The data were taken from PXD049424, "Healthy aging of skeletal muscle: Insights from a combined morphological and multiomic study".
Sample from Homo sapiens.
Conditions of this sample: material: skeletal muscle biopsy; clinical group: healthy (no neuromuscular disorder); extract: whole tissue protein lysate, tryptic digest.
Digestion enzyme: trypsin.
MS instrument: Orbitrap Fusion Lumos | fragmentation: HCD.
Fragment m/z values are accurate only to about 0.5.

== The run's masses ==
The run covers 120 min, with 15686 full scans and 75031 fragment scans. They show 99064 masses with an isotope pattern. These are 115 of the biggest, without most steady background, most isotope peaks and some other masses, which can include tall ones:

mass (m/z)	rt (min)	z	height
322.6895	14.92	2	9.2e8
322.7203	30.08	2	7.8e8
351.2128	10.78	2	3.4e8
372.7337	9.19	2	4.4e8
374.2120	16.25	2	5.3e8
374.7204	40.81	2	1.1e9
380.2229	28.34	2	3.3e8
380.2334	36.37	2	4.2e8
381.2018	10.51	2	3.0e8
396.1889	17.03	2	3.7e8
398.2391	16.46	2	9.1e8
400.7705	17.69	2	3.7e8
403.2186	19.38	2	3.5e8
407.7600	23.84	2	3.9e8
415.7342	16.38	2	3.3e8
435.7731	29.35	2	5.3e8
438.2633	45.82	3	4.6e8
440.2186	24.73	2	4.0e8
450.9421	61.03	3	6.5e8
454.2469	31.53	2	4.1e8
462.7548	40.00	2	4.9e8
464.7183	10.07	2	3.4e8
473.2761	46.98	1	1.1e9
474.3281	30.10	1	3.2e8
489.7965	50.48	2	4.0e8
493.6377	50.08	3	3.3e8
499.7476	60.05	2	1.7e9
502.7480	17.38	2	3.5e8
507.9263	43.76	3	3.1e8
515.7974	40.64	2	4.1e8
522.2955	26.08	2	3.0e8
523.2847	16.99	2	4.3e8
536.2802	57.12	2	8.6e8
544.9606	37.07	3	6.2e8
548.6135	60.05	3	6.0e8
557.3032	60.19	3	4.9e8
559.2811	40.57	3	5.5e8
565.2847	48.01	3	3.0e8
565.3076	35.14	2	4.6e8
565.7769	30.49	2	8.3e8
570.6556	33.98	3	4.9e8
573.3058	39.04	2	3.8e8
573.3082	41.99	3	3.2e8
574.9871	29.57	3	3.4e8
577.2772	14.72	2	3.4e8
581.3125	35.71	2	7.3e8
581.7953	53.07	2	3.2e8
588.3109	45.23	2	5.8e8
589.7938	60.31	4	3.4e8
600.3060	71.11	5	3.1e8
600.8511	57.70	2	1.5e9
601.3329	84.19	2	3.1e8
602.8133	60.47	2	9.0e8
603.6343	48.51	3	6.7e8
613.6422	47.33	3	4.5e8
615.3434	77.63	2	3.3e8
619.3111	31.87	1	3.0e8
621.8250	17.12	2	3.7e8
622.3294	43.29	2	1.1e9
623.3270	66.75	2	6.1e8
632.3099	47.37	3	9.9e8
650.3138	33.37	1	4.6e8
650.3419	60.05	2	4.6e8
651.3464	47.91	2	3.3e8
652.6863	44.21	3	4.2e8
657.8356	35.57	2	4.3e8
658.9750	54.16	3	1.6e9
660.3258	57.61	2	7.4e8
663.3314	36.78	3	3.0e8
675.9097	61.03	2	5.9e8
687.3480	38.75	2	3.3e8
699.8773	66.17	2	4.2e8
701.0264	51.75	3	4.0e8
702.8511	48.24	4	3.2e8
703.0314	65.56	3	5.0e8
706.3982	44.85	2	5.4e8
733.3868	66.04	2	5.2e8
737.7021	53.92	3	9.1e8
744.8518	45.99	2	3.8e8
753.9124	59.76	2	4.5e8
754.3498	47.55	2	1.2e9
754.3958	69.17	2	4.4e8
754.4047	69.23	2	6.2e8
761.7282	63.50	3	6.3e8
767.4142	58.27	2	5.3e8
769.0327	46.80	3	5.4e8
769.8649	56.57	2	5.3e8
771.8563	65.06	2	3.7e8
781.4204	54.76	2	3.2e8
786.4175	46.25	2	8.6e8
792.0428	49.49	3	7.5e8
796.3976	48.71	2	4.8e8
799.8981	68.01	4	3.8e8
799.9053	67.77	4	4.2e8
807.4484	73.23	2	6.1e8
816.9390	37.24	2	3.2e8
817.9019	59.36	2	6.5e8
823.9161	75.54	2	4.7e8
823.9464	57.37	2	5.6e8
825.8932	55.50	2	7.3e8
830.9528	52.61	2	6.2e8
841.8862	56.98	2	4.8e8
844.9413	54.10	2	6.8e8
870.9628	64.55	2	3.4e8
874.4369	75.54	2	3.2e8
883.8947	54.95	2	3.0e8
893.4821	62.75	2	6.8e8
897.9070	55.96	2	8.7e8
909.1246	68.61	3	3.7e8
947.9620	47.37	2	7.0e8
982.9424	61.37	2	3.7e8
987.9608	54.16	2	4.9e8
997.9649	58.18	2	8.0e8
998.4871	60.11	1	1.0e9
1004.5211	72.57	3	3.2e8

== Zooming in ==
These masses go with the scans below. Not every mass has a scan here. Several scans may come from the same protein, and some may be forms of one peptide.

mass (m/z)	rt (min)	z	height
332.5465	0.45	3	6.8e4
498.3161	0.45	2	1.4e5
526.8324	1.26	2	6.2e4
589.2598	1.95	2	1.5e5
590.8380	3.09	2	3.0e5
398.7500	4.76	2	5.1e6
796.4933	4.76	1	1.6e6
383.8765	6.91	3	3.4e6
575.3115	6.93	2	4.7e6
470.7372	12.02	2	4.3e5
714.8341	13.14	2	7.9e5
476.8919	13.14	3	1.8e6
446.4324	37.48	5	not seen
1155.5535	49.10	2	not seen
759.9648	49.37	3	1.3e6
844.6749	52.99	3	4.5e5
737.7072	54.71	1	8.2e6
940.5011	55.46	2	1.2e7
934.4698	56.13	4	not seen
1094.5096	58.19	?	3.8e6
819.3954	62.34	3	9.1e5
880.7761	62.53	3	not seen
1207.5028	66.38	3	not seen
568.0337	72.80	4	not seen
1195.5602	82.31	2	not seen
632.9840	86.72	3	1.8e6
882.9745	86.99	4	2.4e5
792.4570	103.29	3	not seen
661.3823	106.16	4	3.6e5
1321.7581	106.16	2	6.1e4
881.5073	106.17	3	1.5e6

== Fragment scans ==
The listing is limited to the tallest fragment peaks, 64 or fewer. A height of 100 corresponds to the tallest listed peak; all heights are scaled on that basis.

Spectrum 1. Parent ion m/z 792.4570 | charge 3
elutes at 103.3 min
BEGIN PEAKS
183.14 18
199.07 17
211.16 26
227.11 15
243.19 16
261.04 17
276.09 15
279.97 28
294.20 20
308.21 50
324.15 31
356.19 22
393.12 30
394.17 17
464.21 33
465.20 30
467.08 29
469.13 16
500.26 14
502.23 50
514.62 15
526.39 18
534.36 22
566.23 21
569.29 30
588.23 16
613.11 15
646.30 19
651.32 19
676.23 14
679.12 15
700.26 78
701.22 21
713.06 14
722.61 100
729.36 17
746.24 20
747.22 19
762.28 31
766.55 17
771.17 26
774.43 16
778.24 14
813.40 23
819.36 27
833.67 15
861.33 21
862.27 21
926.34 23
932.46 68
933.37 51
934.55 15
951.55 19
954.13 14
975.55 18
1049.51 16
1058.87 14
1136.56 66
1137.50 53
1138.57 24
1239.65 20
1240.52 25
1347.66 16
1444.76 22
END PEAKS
Annotated peaks: 276.09 y2 | 502.23 y4 | 700.26 y6 | 813.40 y7 | 926.34 y8 | 464.21 y8^2 | 1136.56 y10 | 722.61 y13^2 | 954.13 y18^2 | 227.11 b2 | 356.19 b3 | 469.13 b4 | 566.23 b5 | 762.28 b7 | 861.33 b8 | 932.46 b9 | 1239.65 b12 | 199.07 a2 | 701.22 y6 13C | 933.37 b9 13C | 1137.50 y10 13C
Likeliest peptide: PEEIPPVVAPPIPLLLPTPEEK 0.99
Source protein: Titin (TTN, Q8WZ42)

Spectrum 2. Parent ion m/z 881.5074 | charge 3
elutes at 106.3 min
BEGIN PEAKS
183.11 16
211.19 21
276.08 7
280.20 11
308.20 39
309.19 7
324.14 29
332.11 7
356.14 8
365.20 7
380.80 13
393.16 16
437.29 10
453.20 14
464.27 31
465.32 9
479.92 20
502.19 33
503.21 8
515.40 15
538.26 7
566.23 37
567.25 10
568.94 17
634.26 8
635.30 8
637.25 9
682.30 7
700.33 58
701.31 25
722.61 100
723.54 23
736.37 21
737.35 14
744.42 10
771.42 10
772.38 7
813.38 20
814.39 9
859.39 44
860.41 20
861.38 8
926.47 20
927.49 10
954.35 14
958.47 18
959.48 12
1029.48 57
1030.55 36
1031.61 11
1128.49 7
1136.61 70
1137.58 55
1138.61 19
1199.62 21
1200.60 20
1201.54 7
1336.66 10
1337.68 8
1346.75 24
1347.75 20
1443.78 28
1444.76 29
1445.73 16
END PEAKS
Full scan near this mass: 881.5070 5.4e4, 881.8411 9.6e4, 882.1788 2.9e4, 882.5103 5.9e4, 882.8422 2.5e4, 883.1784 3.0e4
Against scan 1, this peptide measures about 267.15 Da heavier. The peaks in common include that scan's y2, y4, y6, y7, y8, y10, y13^2 and y18^2. Moved by the same mass: that scan's b4 to 736.37 (b7 here), b7 to 1029.48 (b10 here), b8 to 1128.49 (b11 here), b9 to 1199.62 (b12 here).
Annotated peaks: 276.08 y2 | 502.19 y4 | 700.33 y6 | 813.38 y7 | 926.47 y8 | 1136.61 y10 | 568.94 y10^2 | 1346.75 y12 | 1443.78 y13 | 722.61 y13^2 | 954.35 y18^2 | 365.20 b4 | 183.11 b4^2 | 736.37 b7 | 1029.48 b10 | 515.40 b10^2 | 1128.49 b11 | 1199.62 b12 | 859.39 b17^2 | 682.30 y6-18 | 503.21 y4 13C | 701.31 y6 13C | 814.39 y7 13C | 927.49 y8 13C | 1030.55 b10 13C | 1137.58 y10 13C | 1200.60 b12 13C | 1347.75 y12 13C | 1444.76 y13 13C
Likeliest peptide: AVPPEEIPPVVAPPIPLLLPTPEEK 0.99
Source protein: Titin (TTN, Q8WZ42)

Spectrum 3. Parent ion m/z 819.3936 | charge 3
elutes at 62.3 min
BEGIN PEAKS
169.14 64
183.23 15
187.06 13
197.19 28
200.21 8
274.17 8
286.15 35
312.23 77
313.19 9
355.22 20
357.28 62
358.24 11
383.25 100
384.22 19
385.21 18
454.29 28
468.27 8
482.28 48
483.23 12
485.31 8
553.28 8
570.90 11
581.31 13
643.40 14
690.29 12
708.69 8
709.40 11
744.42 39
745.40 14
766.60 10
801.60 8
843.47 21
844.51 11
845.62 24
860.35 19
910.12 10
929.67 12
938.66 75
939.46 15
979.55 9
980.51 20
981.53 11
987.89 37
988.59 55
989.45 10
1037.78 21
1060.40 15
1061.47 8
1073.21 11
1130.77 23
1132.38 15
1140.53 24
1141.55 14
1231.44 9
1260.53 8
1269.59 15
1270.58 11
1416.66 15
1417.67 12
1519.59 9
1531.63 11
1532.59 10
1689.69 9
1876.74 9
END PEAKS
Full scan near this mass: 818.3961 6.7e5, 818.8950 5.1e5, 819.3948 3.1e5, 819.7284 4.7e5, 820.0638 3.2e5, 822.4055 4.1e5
Annotated peaks: 357.28 y3 | 485.31 y4 | 643.40 y6 | 744.42 y7 | 843.47 y8 | 980.51 y9 | 1140.53 y10 | 570.90 y10^2 | 1269.59 y11 | 1416.66 y12 | 708.69 y12^2 | 1531.63 y13 | 766.60 y13^2 | 801.60 y14^2 | 1689.69 y15 | 845.62 y15^2 | 910.12 y16^2 | 938.66 y17^2 | 987.89 y18^2 | 1037.78 y19^2 | 1073.21 y20^2 | 1130.77 y21^2 | 197.19 b2 | 312.23 b3 | 383.25 b4 | 482.28 b5 | 581.31 b6 | 468.27 y4-17 | 929.67 y17-18^2 | 169.14 a2 | 355.22 a4 | 454.29 a5 | 358.24 y3 13C | 384.22 b4 13C | 483.23 b5 13C | 745.40 y7 13C | 844.51 y8 13C | 981.53 y9 13C | 1141.55 y10 13C | 1270.58 y11 13C | 1417.67 y12 13C | 1532.59 y13 13C
Likeliest peptide: PVDAVVGESADFEC[Carbamidomethyl]HVTGTQPIK 0.99
Source protein: Titin (TTN, Q8WZ42)

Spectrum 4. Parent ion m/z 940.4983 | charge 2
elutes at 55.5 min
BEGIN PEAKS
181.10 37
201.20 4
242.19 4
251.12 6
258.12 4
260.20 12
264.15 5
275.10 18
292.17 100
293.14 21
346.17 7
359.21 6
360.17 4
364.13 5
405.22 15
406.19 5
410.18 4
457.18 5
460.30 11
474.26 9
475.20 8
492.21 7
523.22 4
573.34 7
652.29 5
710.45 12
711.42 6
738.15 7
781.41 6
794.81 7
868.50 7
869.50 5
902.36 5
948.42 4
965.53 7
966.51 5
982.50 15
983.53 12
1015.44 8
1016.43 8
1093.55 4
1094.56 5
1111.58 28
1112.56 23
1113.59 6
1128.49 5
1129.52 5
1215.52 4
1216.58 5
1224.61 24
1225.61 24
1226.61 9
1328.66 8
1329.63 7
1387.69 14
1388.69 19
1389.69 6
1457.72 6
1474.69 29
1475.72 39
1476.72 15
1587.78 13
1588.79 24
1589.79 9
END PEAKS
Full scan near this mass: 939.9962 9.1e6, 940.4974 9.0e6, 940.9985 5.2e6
Annotated peaks: 260.20 y2 | 359.21 y3 | 460.30 y4 | 573.34 y5 | 710.45 y6 | 781.41 y7 | 868.50 y8 | 982.50 y9 | 1111.58 y10 | 1224.61 y11 | 1387.69 y12 | 1474.69 y13 | 1587.78 y14 | 292.17 b2 | 405.22 b3 | 492.21 b4 | 242.19 y2-18 | 965.53 y9-17 | 1093.55 y10-18 | 1094.56 y10-17 | 1457.72 y13-17 | 275.10 b2-17 | 474.26 b4-18 | 264.15 a2 | 406.19 b3 13C | 711.42 y6 13C | 966.51 y9-17 13C | 983.53 y9 13C | 1112.56 y10 13C
Likeliest peptide: YQISYLENSAHLTVLK isolated at M+1 0.45; YQISYLEN[Deamidated]SAHLTVLK 0.40
A deamidated peptide is hard to tell from a heavier isotope of the unmodified one.
Source protein: Titin (TTN, Q8WZ42)

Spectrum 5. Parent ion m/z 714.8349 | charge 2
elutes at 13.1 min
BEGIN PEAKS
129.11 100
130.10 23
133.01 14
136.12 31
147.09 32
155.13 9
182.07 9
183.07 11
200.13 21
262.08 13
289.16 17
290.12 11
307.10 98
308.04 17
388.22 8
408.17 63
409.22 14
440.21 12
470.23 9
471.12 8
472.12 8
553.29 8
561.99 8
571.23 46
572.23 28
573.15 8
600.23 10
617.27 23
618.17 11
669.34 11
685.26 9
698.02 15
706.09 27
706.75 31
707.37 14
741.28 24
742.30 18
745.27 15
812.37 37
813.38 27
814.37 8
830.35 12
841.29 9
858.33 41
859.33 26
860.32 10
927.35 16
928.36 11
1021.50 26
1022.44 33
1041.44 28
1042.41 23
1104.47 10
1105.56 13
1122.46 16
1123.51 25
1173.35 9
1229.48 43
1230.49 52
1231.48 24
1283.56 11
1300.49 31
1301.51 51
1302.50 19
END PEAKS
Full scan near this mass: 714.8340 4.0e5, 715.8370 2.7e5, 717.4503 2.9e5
Annotated peaks: 147.09 y1 | 307.10 y2 | 408.17 y3 | 571.23 y4 | 741.28 y6 | 812.37 y7 | 927.35 y8 | 1041.44 y9 | 1229.48 y11 | 1300.49 y12 | 200.13 b2 | 388.22 b4 | 617.27 b6 | 745.27 b8 | 858.33 b9 | 1021.50 b10 | 1122.46 b11 | 129.11 y1-18 | 289.16 y2-18 | 1283.56 y12-17 | 182.07 b2-18 | 183.07 b2-17 | 600.23 b6-17 | 841.29 b9-17 | 1104.47 b11-18 | 1105.56 b11-17 | 830.35 a9 | 706.09 precursor-18^2 | 706.75 precursor-17^2 | 136.12 Y immonium | 409.22 y3 13C | 618.17 b6 13C | 859.33 b9 13C | 928.36 y8 13C | 1042.41 y9 13C
Likeliest peptide: KAGMNDAGLYTC[Carbamidomethyl]K 0.99
Source protein: Titin (TTN, Q8WZ42)

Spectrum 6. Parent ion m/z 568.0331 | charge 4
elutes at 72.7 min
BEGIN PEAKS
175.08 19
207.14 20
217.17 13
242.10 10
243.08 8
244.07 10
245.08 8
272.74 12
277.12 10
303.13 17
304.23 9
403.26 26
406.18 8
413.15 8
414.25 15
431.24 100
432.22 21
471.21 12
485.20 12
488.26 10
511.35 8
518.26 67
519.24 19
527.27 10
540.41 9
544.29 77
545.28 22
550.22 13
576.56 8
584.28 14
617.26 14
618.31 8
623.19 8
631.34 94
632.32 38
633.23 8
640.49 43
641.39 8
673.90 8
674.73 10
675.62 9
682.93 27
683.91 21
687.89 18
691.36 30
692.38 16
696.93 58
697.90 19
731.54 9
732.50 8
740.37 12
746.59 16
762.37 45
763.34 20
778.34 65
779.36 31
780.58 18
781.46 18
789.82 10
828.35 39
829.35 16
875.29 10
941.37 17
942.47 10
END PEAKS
Annotated peaks: 175.08 y1 | 303.13 y2 | 431.24 y3 | 544.29 y4 | 272.74 y4^2 | 691.36 y5 | 778.34 y6 | 217.17 b2 | 488.26 b4 | 617.26 b5 | 511.35 b8^2 | 640.49 b10^2 | 696.93 b11^2 | 746.59 b12^2 | 789.82 b13^2 | 631.34 b10-18^2 | 687.89 b11-18^2 | 527.27 y4-17 or b13^3 | 432.22 y3 13C | 545.28 y4 13C | 692.38 y5 13C | 779.36 y6 13C
Likeliest peptide: SERDEKEFEELVSFIQQR 0.99
Source protein: Titin (TTN, Q8WZ42)

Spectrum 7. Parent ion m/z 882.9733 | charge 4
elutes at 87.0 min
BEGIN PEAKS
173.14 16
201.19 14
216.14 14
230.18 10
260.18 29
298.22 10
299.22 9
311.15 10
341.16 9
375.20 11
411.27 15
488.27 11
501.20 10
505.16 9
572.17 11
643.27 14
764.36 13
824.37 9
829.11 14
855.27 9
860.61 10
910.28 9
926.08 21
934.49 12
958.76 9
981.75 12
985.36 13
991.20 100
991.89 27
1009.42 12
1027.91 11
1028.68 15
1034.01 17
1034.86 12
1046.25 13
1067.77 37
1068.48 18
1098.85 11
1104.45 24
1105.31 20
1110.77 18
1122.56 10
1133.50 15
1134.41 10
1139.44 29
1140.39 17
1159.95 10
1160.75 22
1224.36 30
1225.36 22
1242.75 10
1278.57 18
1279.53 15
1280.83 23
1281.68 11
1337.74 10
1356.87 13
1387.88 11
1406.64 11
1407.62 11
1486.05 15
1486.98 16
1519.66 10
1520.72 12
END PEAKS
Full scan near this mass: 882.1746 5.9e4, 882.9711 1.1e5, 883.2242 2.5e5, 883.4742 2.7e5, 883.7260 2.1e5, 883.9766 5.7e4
Annotated peaks: 260.18 y2 | 375.20 y3 | 488.27 y4 | 764.36 y6 | 934.49 y8 | 1278.57 y11 | 1406.64 y12 | 1519.66 y13 | 860.61 y15^2 | 981.75 y17^2 | 1046.25 y18^2 | 1159.95 y20^2 | 1224.36 y21^2 | 1280.83 y22^2 | 1387.88 y24^2 | 958.76 y25^3 | 1486.05 y26^2 | 991.20 y26^3 | 1034.01 y27^3 | 1067.77 y28^3 | 1139.44 y30^3 | 201.19 b2 | 311.15 b3-18 | 173.14 a2 | 1279.53 y11 13C | 1407.62 y12 13C | 1520.72 y13 13C
Likeliest peptide: LSQTEPVTLIKDIENQTVLKDNDAVFEIDIK 0.99
Source protein: Titin (TTN, Q8WZ42)

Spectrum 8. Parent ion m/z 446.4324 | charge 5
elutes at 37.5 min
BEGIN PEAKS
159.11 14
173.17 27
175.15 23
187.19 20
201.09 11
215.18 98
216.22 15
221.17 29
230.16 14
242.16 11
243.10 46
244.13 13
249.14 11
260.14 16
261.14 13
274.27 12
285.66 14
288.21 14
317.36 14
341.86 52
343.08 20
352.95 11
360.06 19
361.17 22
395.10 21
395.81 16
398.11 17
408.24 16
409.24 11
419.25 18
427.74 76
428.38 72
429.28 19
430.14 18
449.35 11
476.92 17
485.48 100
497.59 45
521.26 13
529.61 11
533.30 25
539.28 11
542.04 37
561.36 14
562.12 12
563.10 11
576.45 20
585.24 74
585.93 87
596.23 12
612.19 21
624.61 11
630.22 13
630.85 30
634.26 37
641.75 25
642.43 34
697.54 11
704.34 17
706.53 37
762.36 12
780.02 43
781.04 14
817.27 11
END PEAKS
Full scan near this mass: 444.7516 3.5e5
Annotated peaks: 175.15 y1 | 288.21 y2 | 341.86 y5^2 | 427.74 y7^2 | 485.48 y8^2 | 585.24 y10^2 | 428.38 y11^3 | 706.53 y12^2 | 780.02 y13^2 | 243.10 b2 | 817.27 b7 | 215.18 a2 | 542.04 y9^2 or b5
Likeliest peptide: LEPSDKFEISIDGDRHTLR 0.99
Source protein: Titin (TTN, Q8WZ42)

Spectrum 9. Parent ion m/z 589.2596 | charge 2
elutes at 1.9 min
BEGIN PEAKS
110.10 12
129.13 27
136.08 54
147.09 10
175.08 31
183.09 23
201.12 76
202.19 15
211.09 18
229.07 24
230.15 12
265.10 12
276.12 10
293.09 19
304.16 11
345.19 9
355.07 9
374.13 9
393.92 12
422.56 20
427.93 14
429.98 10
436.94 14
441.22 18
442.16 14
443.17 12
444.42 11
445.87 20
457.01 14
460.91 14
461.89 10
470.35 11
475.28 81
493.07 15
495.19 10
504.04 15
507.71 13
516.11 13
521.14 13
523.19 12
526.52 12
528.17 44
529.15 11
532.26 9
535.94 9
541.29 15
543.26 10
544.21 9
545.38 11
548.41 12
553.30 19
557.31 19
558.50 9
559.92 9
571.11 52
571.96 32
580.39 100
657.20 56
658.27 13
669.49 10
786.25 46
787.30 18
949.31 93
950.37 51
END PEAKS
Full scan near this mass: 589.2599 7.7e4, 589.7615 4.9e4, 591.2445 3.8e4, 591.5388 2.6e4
Annotated peaks: 175.08 y1 | 304.16 y2 | 441.22 y3 | 528.17 y4 | 657.20 y5 | 786.25 y6 | 949.31 y7 | 475.28 y7^2 | 229.07 b2 | 521.14 b4 | 211.09 b2-18 | 374.13 b3-18 | 201.12 a2 | 580.39 precursor-18^2 | 110.10 H immonium | 136.08 Y immonium | 529.15 y4 13C | 658.27 y5 13C | 787.30 y6 13C | 950.37 y7 13C
Likeliest peptide: EVYEESHER 0.99
Source protein: Titin (TTN, Q8WZ42)

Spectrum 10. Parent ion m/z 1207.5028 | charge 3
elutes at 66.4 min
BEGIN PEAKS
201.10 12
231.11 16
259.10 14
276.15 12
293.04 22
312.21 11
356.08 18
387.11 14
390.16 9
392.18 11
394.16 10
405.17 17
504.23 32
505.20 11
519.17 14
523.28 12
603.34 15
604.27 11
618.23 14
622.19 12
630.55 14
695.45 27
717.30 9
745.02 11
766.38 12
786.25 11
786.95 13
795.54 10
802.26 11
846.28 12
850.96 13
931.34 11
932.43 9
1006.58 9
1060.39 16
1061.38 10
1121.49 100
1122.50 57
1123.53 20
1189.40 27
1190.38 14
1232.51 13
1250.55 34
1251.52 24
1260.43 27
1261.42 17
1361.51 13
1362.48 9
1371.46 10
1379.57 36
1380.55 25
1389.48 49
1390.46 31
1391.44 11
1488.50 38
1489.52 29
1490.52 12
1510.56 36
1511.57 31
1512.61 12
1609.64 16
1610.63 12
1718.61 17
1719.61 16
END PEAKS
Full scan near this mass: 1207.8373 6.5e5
Annotated peaks: 276.15 y2 | 405.17 y3 | 504.23 y4 | 603.34 y5 | 766.38 y6 | 1121.49 y9 | 1250.55 y10 | 1379.57 y11 | 1510.56 y12 | 1609.64 y13 | 802.26 b6 | 931.34 b7 | 1060.39 b8 | 1189.40 b9 | 1260.43 b10 | 1389.48 b11 | 695.45 b11^2 | 1488.50 b12 | 745.02 b12^2 | 795.54 b13^2 | 1718.61 b14 | 387.11 y3-18 | 1371.46 b11-18 | 850.96 b14-18^2 | 231.11 a2 | 259.10 b2 or y2-17 | 1232.51 y10-18 or a10 | 1361.51 a11 or y11-18 | 505.20 y4 13C | 1061.38 b8 13C | 1122.50 y9 13C | 1190.38 b9 13C | 1251.52 y10 13C | 1261.42 b10 13C | 1380.55 y11 13C | 1390.46 b11 13C | 1489.52 b12 13C | 1511.57 y12 13C | 1610.63 y13 13C | 1719.61 b14 13C
Likeliest peptide: EEEREEEEEAEVTEYEVMEEPEEYVVEEK isolated at M+1 0.70
Source protein: Titin (TTN, Q8WZ42), if the peptide is right

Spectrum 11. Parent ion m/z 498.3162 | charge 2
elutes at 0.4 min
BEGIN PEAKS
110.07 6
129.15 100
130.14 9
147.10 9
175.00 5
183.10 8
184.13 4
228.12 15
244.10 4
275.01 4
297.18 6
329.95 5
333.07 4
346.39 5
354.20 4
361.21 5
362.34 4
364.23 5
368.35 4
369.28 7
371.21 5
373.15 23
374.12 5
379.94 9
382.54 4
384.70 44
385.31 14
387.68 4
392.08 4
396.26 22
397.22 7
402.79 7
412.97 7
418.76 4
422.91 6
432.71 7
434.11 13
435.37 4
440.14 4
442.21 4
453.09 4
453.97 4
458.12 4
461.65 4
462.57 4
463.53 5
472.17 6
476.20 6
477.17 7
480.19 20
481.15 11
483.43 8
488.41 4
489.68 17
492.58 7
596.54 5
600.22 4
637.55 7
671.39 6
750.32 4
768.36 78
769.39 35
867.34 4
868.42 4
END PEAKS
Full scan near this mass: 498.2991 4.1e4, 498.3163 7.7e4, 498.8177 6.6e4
Annotated peaks: 147.10 y1 | 373.15 y3 | 472.17 y4 | 671.39 y6 | 768.36 y7 | 384.70 y7^2 | 434.11 y8^2 | 228.12 b2 | 396.26 b4 | 129.15 y1-18 | 750.32 y7-18 | 297.18 a3 | 374.12 y3 13C | 397.22 b4 13C | 769.39 y7 13C
Likeliest peptide: KVPAKVPEK 0.99
Source protein: Titin (TTN, Q8WZ42)

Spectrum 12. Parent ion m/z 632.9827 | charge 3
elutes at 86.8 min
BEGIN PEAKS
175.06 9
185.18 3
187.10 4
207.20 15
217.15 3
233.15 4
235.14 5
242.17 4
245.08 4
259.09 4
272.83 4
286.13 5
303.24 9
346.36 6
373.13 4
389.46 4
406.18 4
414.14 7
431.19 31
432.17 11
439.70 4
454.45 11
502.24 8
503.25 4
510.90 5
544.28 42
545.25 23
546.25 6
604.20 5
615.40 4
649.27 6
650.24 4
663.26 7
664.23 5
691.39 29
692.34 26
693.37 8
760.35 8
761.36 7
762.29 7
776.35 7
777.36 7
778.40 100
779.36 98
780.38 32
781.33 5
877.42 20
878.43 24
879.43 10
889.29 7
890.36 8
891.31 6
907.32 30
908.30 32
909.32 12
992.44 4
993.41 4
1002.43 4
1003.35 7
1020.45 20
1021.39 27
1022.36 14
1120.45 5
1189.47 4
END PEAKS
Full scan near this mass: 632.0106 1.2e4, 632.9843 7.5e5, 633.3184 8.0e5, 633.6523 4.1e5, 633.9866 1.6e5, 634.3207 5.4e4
Compared with scan 6, the neutral mass is about 372.18 Da lighter. Shared peaks include scan 6's y1, y2, y3, y4, y4^2, y5 and y6. Shifted by that mass, divided by the ion's charge: scan 6's b5 to 245.08 (b2 here), b10^2 to 454.45 (b7^2 here), b11^2 to 510.90 (b8^2 here).
Annotated peaks: 175.06 y1 | 303.24 y2 | 431.19 y3 | 544.28 y4 | 272.83 y4^2 | 691.39 y5 | 346.36 y5^2 | 778.40 y6 | 877.42 y7 | 245.08 b2 | 373.13 b3 | 187.10 b3^2 | 649.27 b5 | 907.32 b7 | 454.45 b7^2 | 1020.45 b8 | 510.90 b8^2 | 286.13 y2-17 | 414.14 y3-17 | 889.29 b7-18 | 890.36 b7-17 | 1002.43 b8-18 | 1003.35 b8-17 | 1189.47 b10-17 | 217.15 a2 | 760.35 y6-18 or b6-18 | 432.17 y3 13C
Likeliest peptide: DEKEFEELVSFIQQR 0.99
Source protein: Titin (TTN, Q8WZ42)

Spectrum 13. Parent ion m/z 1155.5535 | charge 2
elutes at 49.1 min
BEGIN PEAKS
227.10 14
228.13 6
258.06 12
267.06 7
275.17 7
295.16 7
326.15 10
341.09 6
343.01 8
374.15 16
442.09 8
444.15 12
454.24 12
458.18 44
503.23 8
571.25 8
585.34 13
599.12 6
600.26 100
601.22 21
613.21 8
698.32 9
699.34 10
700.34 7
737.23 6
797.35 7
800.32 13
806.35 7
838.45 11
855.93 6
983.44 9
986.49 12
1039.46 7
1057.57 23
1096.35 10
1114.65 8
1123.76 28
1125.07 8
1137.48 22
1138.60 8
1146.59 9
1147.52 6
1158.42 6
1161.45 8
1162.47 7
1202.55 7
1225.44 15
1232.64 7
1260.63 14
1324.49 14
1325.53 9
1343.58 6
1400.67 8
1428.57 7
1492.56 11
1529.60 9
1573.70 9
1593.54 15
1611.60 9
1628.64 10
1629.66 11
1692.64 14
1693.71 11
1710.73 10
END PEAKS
Annotated peaks: 275.17 y2 | 374.15 y3 | 503.23 y4 | 600.26 y5 | 699.34 y6 | 800.32 y7 | 986.49 y9 | 1343.58 y12 | 1573.70 y14 | 295.16 b2 | 442.09 b3 | 737.23 b6 | 838.45 b7 | 1096.35 b9 | 1225.44 b10 | 613.21 b10^2 | 1324.49 b11 | 1611.60 b14 | 806.35 b14^2 | 258.06 y2-17 | 1492.56 b13-18 | 1692.64 b15-18 | 267.06 a2 | 1710.73 b15 or y15 | 1146.59 precursor-18^2 | 601.22 y5 13C | 1325.53 b11 13C | 1693.71 b15-18 13C
Likeliest peptide: M[Oxidation]FFASHTEEEVSVTVPEVQK 0.99
Source protein: Titin (TTN, Q8WZ42)

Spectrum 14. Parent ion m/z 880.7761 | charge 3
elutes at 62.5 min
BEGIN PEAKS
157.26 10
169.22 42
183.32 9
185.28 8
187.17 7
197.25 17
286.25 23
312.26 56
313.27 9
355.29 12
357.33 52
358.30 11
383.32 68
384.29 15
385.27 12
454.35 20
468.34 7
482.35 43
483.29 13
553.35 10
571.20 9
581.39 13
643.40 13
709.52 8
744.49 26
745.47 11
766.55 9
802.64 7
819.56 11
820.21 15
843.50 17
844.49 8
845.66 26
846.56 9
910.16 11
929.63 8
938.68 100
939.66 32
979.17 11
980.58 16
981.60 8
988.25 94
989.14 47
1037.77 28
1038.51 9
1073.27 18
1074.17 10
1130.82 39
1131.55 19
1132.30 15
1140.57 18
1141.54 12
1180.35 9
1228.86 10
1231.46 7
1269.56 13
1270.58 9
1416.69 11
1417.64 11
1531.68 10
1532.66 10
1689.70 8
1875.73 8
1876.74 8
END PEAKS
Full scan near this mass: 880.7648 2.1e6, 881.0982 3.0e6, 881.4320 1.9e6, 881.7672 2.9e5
Against scan 3, the neutral mass is about 184.15 Da heavier. Recurring here: that scan's y15, y15^2, y16^2, y17^2, y18^2, y19^2, y20^2 and y21^2.
Annotated peaks: 357.33 y3 | 643.40 y6 | 744.49 y7 | 843.50 y8 | 980.58 y9 | 1140.57 y10 | 1269.56 y11 | 1416.69 y12 | 1531.68 y13 | 766.55 y13^2 | 1689.70 y15 | 845.66 y15^2 | 910.16 y16^2 | 1875.73 y17 | 938.68 y17^2 | 988.25 y18^2 | 1037.77 y19^2 | 1073.27 y20^2 | 1130.82 y21^2 | 1180.35 y22^2 | 1228.86 y23^2 | 819.56 y23^3 | 185.28 b2 | 383.32 b8^2 | 1038.51 b11 | 929.63 y17-18^2 | 979.17 y18-18^2 | 358.30 y3 13C | 745.47 y7 13C | 844.49 y8 13C | 981.60 y9 13C | 1141.54 y10 13C | 1270.58 y11 13C | 1417.64 y12 13C | 1532.66 y13 13C | 1876.74 y17 13C
Likeliest peptide: LAPVDAVVGESADFEC[Carbamidomethyl]HVTGTQPIK 0.90
Source protein: Titin (TTN, Q8WZ42)

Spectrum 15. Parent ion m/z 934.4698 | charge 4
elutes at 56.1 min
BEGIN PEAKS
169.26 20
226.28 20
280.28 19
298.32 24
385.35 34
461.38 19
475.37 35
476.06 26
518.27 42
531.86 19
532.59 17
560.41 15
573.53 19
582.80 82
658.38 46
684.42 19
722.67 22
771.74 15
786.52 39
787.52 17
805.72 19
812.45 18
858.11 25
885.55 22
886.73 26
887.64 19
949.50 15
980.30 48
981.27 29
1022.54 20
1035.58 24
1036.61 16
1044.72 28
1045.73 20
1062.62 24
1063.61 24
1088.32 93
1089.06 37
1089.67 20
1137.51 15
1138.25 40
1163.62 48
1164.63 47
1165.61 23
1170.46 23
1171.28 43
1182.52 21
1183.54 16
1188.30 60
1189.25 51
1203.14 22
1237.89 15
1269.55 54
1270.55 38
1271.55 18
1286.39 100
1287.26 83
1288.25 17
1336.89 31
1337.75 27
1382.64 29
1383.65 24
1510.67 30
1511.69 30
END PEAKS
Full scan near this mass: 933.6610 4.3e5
Annotated peaks: 385.35 y3 | 658.38 y6 | 786.52 y7 | 885.55 y8 | 1022.54 y9 | 1182.52 y10 | 1269.55 y11 | 1382.64 y12 | 1510.67 y13 | 805.72 y14^2 | 980.30 y17^2 | 1044.72 y18^2 | 1088.32 y19^2 | 1137.51 y20^2 | 1188.30 y21^2 | 1237.89 y22^2 | 1286.39 y23^2 | 858.11 y23^3 | 1336.89 y24^2 | 1170.46 y31^3 | 226.28 b2 | 684.42 b6 | 812.45 b7 | 949.50 b8 | 475.37 b8^2 | 1062.62 b9 | 531.86 b9^2 | 1163.62 b10 | 582.80 b10^2 | 1035.58 y18-18^2 | 787.52 y7 13C | 1183.54 y10 13C | 1270.55 y11 13C | 1383.65 y12 13C | 1511.69 y13 13C
Likeliest peptide: KPPVFDQHLTPVTVSEGEYVQLSC[Carbamidomethyl]HVQGSEPIR isolated at M+1 0.60; KPPVFDQHLTPVTVSEGEYVQ[Deamidated]LSC[Carbamidomethyl]HVQGSEPIR 0.25
Source protein: Titin (TTN, Q8WZ42), if the peptide is right

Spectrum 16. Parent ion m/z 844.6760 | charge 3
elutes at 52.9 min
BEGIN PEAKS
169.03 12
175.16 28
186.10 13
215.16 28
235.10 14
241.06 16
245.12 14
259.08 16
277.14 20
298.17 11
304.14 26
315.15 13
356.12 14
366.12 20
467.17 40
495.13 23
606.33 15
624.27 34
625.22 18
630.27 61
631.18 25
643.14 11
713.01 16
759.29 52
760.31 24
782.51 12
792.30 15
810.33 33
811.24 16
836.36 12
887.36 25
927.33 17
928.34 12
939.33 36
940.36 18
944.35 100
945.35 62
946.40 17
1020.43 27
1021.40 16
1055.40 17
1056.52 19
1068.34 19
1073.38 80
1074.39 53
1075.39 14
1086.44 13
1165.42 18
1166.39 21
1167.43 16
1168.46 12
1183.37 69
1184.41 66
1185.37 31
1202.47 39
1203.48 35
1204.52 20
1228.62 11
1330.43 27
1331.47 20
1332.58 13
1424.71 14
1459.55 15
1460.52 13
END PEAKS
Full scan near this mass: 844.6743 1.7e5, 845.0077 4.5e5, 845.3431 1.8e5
Annotated peaks: 175.16 y1 | 304.14 y2 | 467.17 y3 | 630.27 y4 | 759.29 y5 | 887.36 y6 | 944.35 y7 | 1073.38 y8 | 1202.47 y9 | 366.12 b3 | 495.13 b4 | 624.27 b5 | 810.33 b6 | 939.33 b7 | 1068.34 b8 | 1183.37 b9 | 1330.43 b10 | 1459.55 b11 | 927.33 y7-17 | 1055.40 y8-18 | 792.30 b6-18 | 1165.42 b9-18 | 625.22 b5 13C | 631.18 y4 13C | 760.31 y5 13C | 811.24 b6 13C | 928.34 y7-17 13C | 940.36 b7 13C | 945.35 y7 13C | 1074.39 y8 13C | 1203.48 y9 13C | 1331.47 b10 13C | 1460.52 b11 13C
Likeliest peptide: EVHEEWEEDFEEGQEYYER 0.99
Source protein: Titin (TTN, Q8WZ42)

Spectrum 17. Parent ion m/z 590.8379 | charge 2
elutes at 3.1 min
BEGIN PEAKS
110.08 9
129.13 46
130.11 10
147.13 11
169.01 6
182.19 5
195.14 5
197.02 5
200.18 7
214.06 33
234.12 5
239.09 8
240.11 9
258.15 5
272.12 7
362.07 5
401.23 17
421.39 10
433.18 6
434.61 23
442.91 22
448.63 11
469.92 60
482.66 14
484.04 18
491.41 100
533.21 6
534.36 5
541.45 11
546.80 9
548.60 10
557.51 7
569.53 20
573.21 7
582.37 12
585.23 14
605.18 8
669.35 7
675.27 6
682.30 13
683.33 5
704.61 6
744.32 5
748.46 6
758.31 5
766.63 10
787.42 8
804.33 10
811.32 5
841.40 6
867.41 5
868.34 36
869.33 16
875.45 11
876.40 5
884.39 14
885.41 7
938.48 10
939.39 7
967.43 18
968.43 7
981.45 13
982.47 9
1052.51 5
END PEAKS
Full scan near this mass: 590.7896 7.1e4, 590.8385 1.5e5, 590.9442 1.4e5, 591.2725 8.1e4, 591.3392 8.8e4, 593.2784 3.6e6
Annotated peaks: 147.13 y1 | 234.12 y2 | 533.21 y5 | 787.42 y7 | 884.39 y8 | 442.91 y8^2 | 981.45 y9 | 1052.51 y10 | 200.18 b2 | 129.13 y1-18 | 867.41 y8-17 | 182.19 b2-18 | 491.41 b5 or y9^2 | 885.41 y8 13C | 982.47 y9 13C
Likeliest peptide: KAPPPR[Deamidated]AEVSK 0.50
Source protein: Titin (TTN, Q8WZ42), if the peptide is right

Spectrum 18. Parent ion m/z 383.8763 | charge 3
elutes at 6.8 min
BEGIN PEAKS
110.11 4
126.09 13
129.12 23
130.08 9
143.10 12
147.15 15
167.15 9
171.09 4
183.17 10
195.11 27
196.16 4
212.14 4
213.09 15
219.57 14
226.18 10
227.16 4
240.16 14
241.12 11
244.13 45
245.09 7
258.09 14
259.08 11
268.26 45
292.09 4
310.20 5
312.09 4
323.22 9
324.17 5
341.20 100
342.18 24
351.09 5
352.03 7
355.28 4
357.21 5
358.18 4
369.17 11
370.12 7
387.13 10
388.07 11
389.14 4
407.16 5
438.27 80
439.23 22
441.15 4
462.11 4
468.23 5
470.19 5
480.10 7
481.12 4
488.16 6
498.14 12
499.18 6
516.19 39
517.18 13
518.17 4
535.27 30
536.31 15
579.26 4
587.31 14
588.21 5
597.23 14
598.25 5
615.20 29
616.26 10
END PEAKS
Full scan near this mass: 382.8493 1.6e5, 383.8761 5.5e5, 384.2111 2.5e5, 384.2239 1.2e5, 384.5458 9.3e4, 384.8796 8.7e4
Annotated peaks: 147.15 y1 | 244.13 y2 | 341.20 y3 | 438.27 y4 | 219.57 y4^2 | 535.27 y5 | 268.26 y5^2 | 258.09 b2 | 387.13 b3 | 516.19 b4 | 615.20 b5 | 323.22 y3-18 | 369.17 b3-18 | 498.14 b4-18 | 597.23 b5-18 | 439.23 y4 13C | 517.18 b4 13C | 616.26 b5 13C
Likeliest peptide: KEEEVPPPPK 0.99
Source protein: Titin (TTN, Q8WZ42)

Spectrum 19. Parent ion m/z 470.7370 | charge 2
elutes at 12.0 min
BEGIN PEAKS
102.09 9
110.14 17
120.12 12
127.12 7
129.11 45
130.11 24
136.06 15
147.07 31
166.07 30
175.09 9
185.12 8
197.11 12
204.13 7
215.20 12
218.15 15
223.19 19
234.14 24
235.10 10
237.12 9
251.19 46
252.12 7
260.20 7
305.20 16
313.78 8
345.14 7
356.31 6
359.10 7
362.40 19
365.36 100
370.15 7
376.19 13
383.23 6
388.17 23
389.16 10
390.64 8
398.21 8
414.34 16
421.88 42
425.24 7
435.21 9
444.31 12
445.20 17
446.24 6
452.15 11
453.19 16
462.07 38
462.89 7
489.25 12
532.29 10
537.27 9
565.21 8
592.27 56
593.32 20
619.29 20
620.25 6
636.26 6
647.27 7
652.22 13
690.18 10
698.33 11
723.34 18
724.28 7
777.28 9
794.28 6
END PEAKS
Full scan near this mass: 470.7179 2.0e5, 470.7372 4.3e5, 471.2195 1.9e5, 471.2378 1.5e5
Annotated peaks: 147.07 y1 | 305.20 y3 | 376.19 y4 | 489.25 y5 | 313.78 y6^2 | 452.15 b4 | 565.21 b5 | 636.26 b6 | 794.28 b8 | 129.11 y1-18 | 359.10 y4-17 | 537.27 a5 | 218.15 y2 or b2 | 362.40 y7^2 or b7^2 | 723.34 b7 or y7 | 462.07 precursor-18^2 | 110.14 H immonium
Likeliest peptide: C[Carbamidomethyl]GPHIASAK 0.99
Source protein: Titin (TTN, Q8WZ42)

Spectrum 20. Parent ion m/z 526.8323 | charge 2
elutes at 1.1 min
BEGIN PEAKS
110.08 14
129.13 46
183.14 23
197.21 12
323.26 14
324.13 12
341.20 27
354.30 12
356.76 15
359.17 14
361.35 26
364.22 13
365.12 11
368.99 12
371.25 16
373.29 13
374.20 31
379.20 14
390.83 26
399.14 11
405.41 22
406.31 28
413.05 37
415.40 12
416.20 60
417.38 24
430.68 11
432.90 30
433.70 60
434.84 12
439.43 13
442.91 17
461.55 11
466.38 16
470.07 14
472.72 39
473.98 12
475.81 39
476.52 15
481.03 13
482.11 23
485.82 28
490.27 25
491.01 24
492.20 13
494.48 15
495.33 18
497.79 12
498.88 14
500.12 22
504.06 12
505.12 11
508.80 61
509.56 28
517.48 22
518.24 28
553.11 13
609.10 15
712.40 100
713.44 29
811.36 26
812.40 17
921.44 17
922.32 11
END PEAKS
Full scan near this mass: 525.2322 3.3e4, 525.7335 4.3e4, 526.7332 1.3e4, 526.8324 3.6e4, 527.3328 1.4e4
Annotated peaks: 359.17 y3 | 712.40 y6 | 356.76 y6^2 | 811.36 y7 | 406.31 y7^2 | 341.20 b3 | 323.26 b3-18 | 713.44 y6 13C | 812.40 y7 13C
Likeliest peptide: KIVPQKPSR 0.90
Source protein: Titin (TTN, Q8WZ42)

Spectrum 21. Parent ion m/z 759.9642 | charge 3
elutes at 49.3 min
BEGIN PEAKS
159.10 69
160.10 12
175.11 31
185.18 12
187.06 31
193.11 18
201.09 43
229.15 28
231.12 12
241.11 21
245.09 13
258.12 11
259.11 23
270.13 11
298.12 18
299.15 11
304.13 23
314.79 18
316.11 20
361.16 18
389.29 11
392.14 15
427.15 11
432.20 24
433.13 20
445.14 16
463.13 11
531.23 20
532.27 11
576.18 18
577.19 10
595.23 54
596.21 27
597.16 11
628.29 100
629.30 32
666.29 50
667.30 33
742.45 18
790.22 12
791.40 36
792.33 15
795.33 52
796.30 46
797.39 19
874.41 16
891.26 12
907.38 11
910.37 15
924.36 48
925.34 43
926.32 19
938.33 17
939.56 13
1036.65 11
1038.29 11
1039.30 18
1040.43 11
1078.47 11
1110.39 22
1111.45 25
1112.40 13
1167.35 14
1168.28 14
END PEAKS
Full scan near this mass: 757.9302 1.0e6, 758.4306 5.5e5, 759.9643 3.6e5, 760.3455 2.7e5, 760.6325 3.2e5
Annotated peaks: 175.11 y1 | 304.13 y2 | 432.20 y3 | 595.23 y4 | 666.29 y5 | 795.33 y6 | 924.36 y7 | 1110.39 y8 | 259.11 b2 | 316.11 b3 | 1038.29 b9 | 1167.35 b10 | 907.38 y7-17 | 241.11 b2-18 | 576.18 b5-18 | 891.26 b8-18 | 231.12 a2 | 298.12 b3-18 or y4^2 | 159.10 W immonium | 596.21 y4 13C
Likeliest peptide: EEGYDEGEEEWEEAYQER isolated at M+1 0.99
Source protein: Titin (TTN, Q8WZ42)

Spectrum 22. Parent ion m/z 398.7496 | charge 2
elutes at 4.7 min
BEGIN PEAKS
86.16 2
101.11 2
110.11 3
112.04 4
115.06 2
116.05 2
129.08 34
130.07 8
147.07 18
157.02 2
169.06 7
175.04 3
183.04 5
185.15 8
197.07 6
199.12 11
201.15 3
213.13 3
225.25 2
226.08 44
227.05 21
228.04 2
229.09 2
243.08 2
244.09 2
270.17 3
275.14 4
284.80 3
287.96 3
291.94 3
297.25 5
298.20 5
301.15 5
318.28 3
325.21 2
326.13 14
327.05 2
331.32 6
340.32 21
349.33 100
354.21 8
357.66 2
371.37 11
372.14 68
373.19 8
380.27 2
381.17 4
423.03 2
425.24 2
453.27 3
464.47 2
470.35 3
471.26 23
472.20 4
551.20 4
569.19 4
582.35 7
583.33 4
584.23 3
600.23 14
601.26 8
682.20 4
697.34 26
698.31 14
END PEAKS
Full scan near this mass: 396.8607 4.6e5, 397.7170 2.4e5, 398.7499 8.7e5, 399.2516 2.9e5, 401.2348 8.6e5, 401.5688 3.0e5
Annotated peaks: 147.07 y1 | 275.14 y2 | 372.14 y3 | 471.26 y4 | 600.23 y5 | 697.34 y6 | 349.33 y6^2 | 197.07 b2 | 326.13 b3 | 425.24 b4 | 129.08 y1-18 | 354.21 y3-18 | 453.27 y4-18 | 582.35 y5-18 | 340.32 y6-18^2 | 169.06 a2 | 373.19 y3 13C | 472.20 y4 13C | 698.31 y6 13C
Likeliest peptide: VPEVPKK 0.99
Source protein: Titin (TTN, Q8WZ42)

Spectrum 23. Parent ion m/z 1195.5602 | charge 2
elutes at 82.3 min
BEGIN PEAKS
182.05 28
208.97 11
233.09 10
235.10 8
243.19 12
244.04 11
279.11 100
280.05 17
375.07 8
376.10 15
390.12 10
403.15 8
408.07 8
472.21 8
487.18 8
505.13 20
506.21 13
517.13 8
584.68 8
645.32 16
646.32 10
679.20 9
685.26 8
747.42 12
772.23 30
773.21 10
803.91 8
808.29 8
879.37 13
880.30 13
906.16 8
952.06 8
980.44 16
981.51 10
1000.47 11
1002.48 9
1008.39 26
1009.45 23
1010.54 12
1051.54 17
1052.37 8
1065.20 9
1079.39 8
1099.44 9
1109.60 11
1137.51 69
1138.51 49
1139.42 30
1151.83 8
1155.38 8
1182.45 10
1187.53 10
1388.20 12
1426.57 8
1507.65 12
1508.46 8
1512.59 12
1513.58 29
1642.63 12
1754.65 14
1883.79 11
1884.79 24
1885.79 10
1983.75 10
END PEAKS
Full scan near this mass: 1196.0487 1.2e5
Annotated peaks: 182.05 y1 | 279.11 y2 | 408.07 y3 | 403.15 b3 | 645.32 b5 | 879.37 b7 | 1008.39 b8 | 1137.51 b9 | 1512.59 b12 | 1754.65 b14 | 1883.79 b15 | 390.12 y3-18 | 375.07 a3 | 980.44 a8 | 1138.51 b9 13C
Likeliest peptide: RVFIESFEEPYDELEVEPY 0.99
Source protein: Titin (TTN, Q8WZ42)

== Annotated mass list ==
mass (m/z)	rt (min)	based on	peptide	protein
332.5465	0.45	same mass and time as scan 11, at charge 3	KVPAKVPEK	TTN
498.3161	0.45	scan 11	KVPAKVPEK	TTN
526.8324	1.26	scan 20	KIVPQKPSR	TTN
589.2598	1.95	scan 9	EVYEESHER	TTN
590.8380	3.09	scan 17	KAPPPR[Deamidated]AEVSK (uncertain)	TTN, if the peptide is right
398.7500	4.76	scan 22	VPEVPKK	TTN
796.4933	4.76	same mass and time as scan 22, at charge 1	VPEVPKK	TTN
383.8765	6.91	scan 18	KEEEVPPPPK	TTN
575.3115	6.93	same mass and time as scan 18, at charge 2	KEEEVPPPPK	TTN
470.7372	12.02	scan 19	C[Carbamidomethyl]GPHIASAK	TTN
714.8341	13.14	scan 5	KAGMNDAGLYTC[Carbamidomethyl]K	TTN
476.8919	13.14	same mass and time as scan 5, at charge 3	KAGMNDAGLYTC[Carbamidomethyl]K	TTN
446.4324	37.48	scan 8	LEPSDKFEISIDGDRHTLR	TTN
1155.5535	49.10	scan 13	M[Oxidation]FFASHTEEEVSVTVPEVQK	TTN
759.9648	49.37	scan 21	EEGYDEGEEEWEEAYQER isolated at M+1	TTN
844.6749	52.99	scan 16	EVHEEWEEDFEEGQEYYER	TTN
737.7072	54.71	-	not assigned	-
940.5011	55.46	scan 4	YQISYLENSAHLTVLK isolated at M+1 (uncertain)	TTN
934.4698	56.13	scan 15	KPPVFDQHLTPVTVSEGEYVQLSC[Carbamidomethyl]HVQGSEPIR isolated at M+1 (uncertain)	TTN, if the peptide is right
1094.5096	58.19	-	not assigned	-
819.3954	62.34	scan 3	PVDAVVGESADFEC[Carbamidomethyl]HVTGTQPIK	TTN
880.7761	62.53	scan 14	LAPVDAVVGESADFEC[Carbamidomethyl]HVTGTQPIK	TTN
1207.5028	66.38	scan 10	EEEREEEEEAEVTEYEVMEEPEEYVVEEK isolated at M+1 (uncertain)	TTN, if the peptide is right
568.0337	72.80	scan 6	SERDEKEFEELVSFIQQR	TTN
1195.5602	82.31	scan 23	RVFIESFEEPYDELEVEPY	TTN
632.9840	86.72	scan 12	DEKEFEELVSFIQQR	TTN
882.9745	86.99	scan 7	LSQTEPVTLIKDIENQTVLKDNDAVFEIDIK	TTN
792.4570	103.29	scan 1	PEEIPPVVAPPIPLLLPTPEEK	TTN
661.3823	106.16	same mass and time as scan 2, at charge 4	AVPPEEIPPVVAPPIPLLLPTPEEK	TTN
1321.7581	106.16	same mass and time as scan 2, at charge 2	AVPPEEIPPVVAPPIPLLLPTPEEK	TTN
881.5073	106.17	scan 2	AVPPEEIPPVVAPPIPLLLPTPEEK	TTN

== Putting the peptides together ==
- Scans 1, 2, 3, 4, 5, 6, 7, 8, 9, 11, 12, 13, 14, 16, 18, 19, 20, 21, 22 and 23: 20 peptides of Titin (TTN, Q8WZ42). These scans cover residues 9086-9110, 9126-9141, 9238-9250, 9559-9607, 9624-9642, 9658-9666, 9878-9902, 9994-10012, 10038-10074, 10082-10099, 10139-10147, 10174-10193, 10243-10249 and 10344-10353 of its 34350 residues. Scans 10, 15 and 17 may belong here too.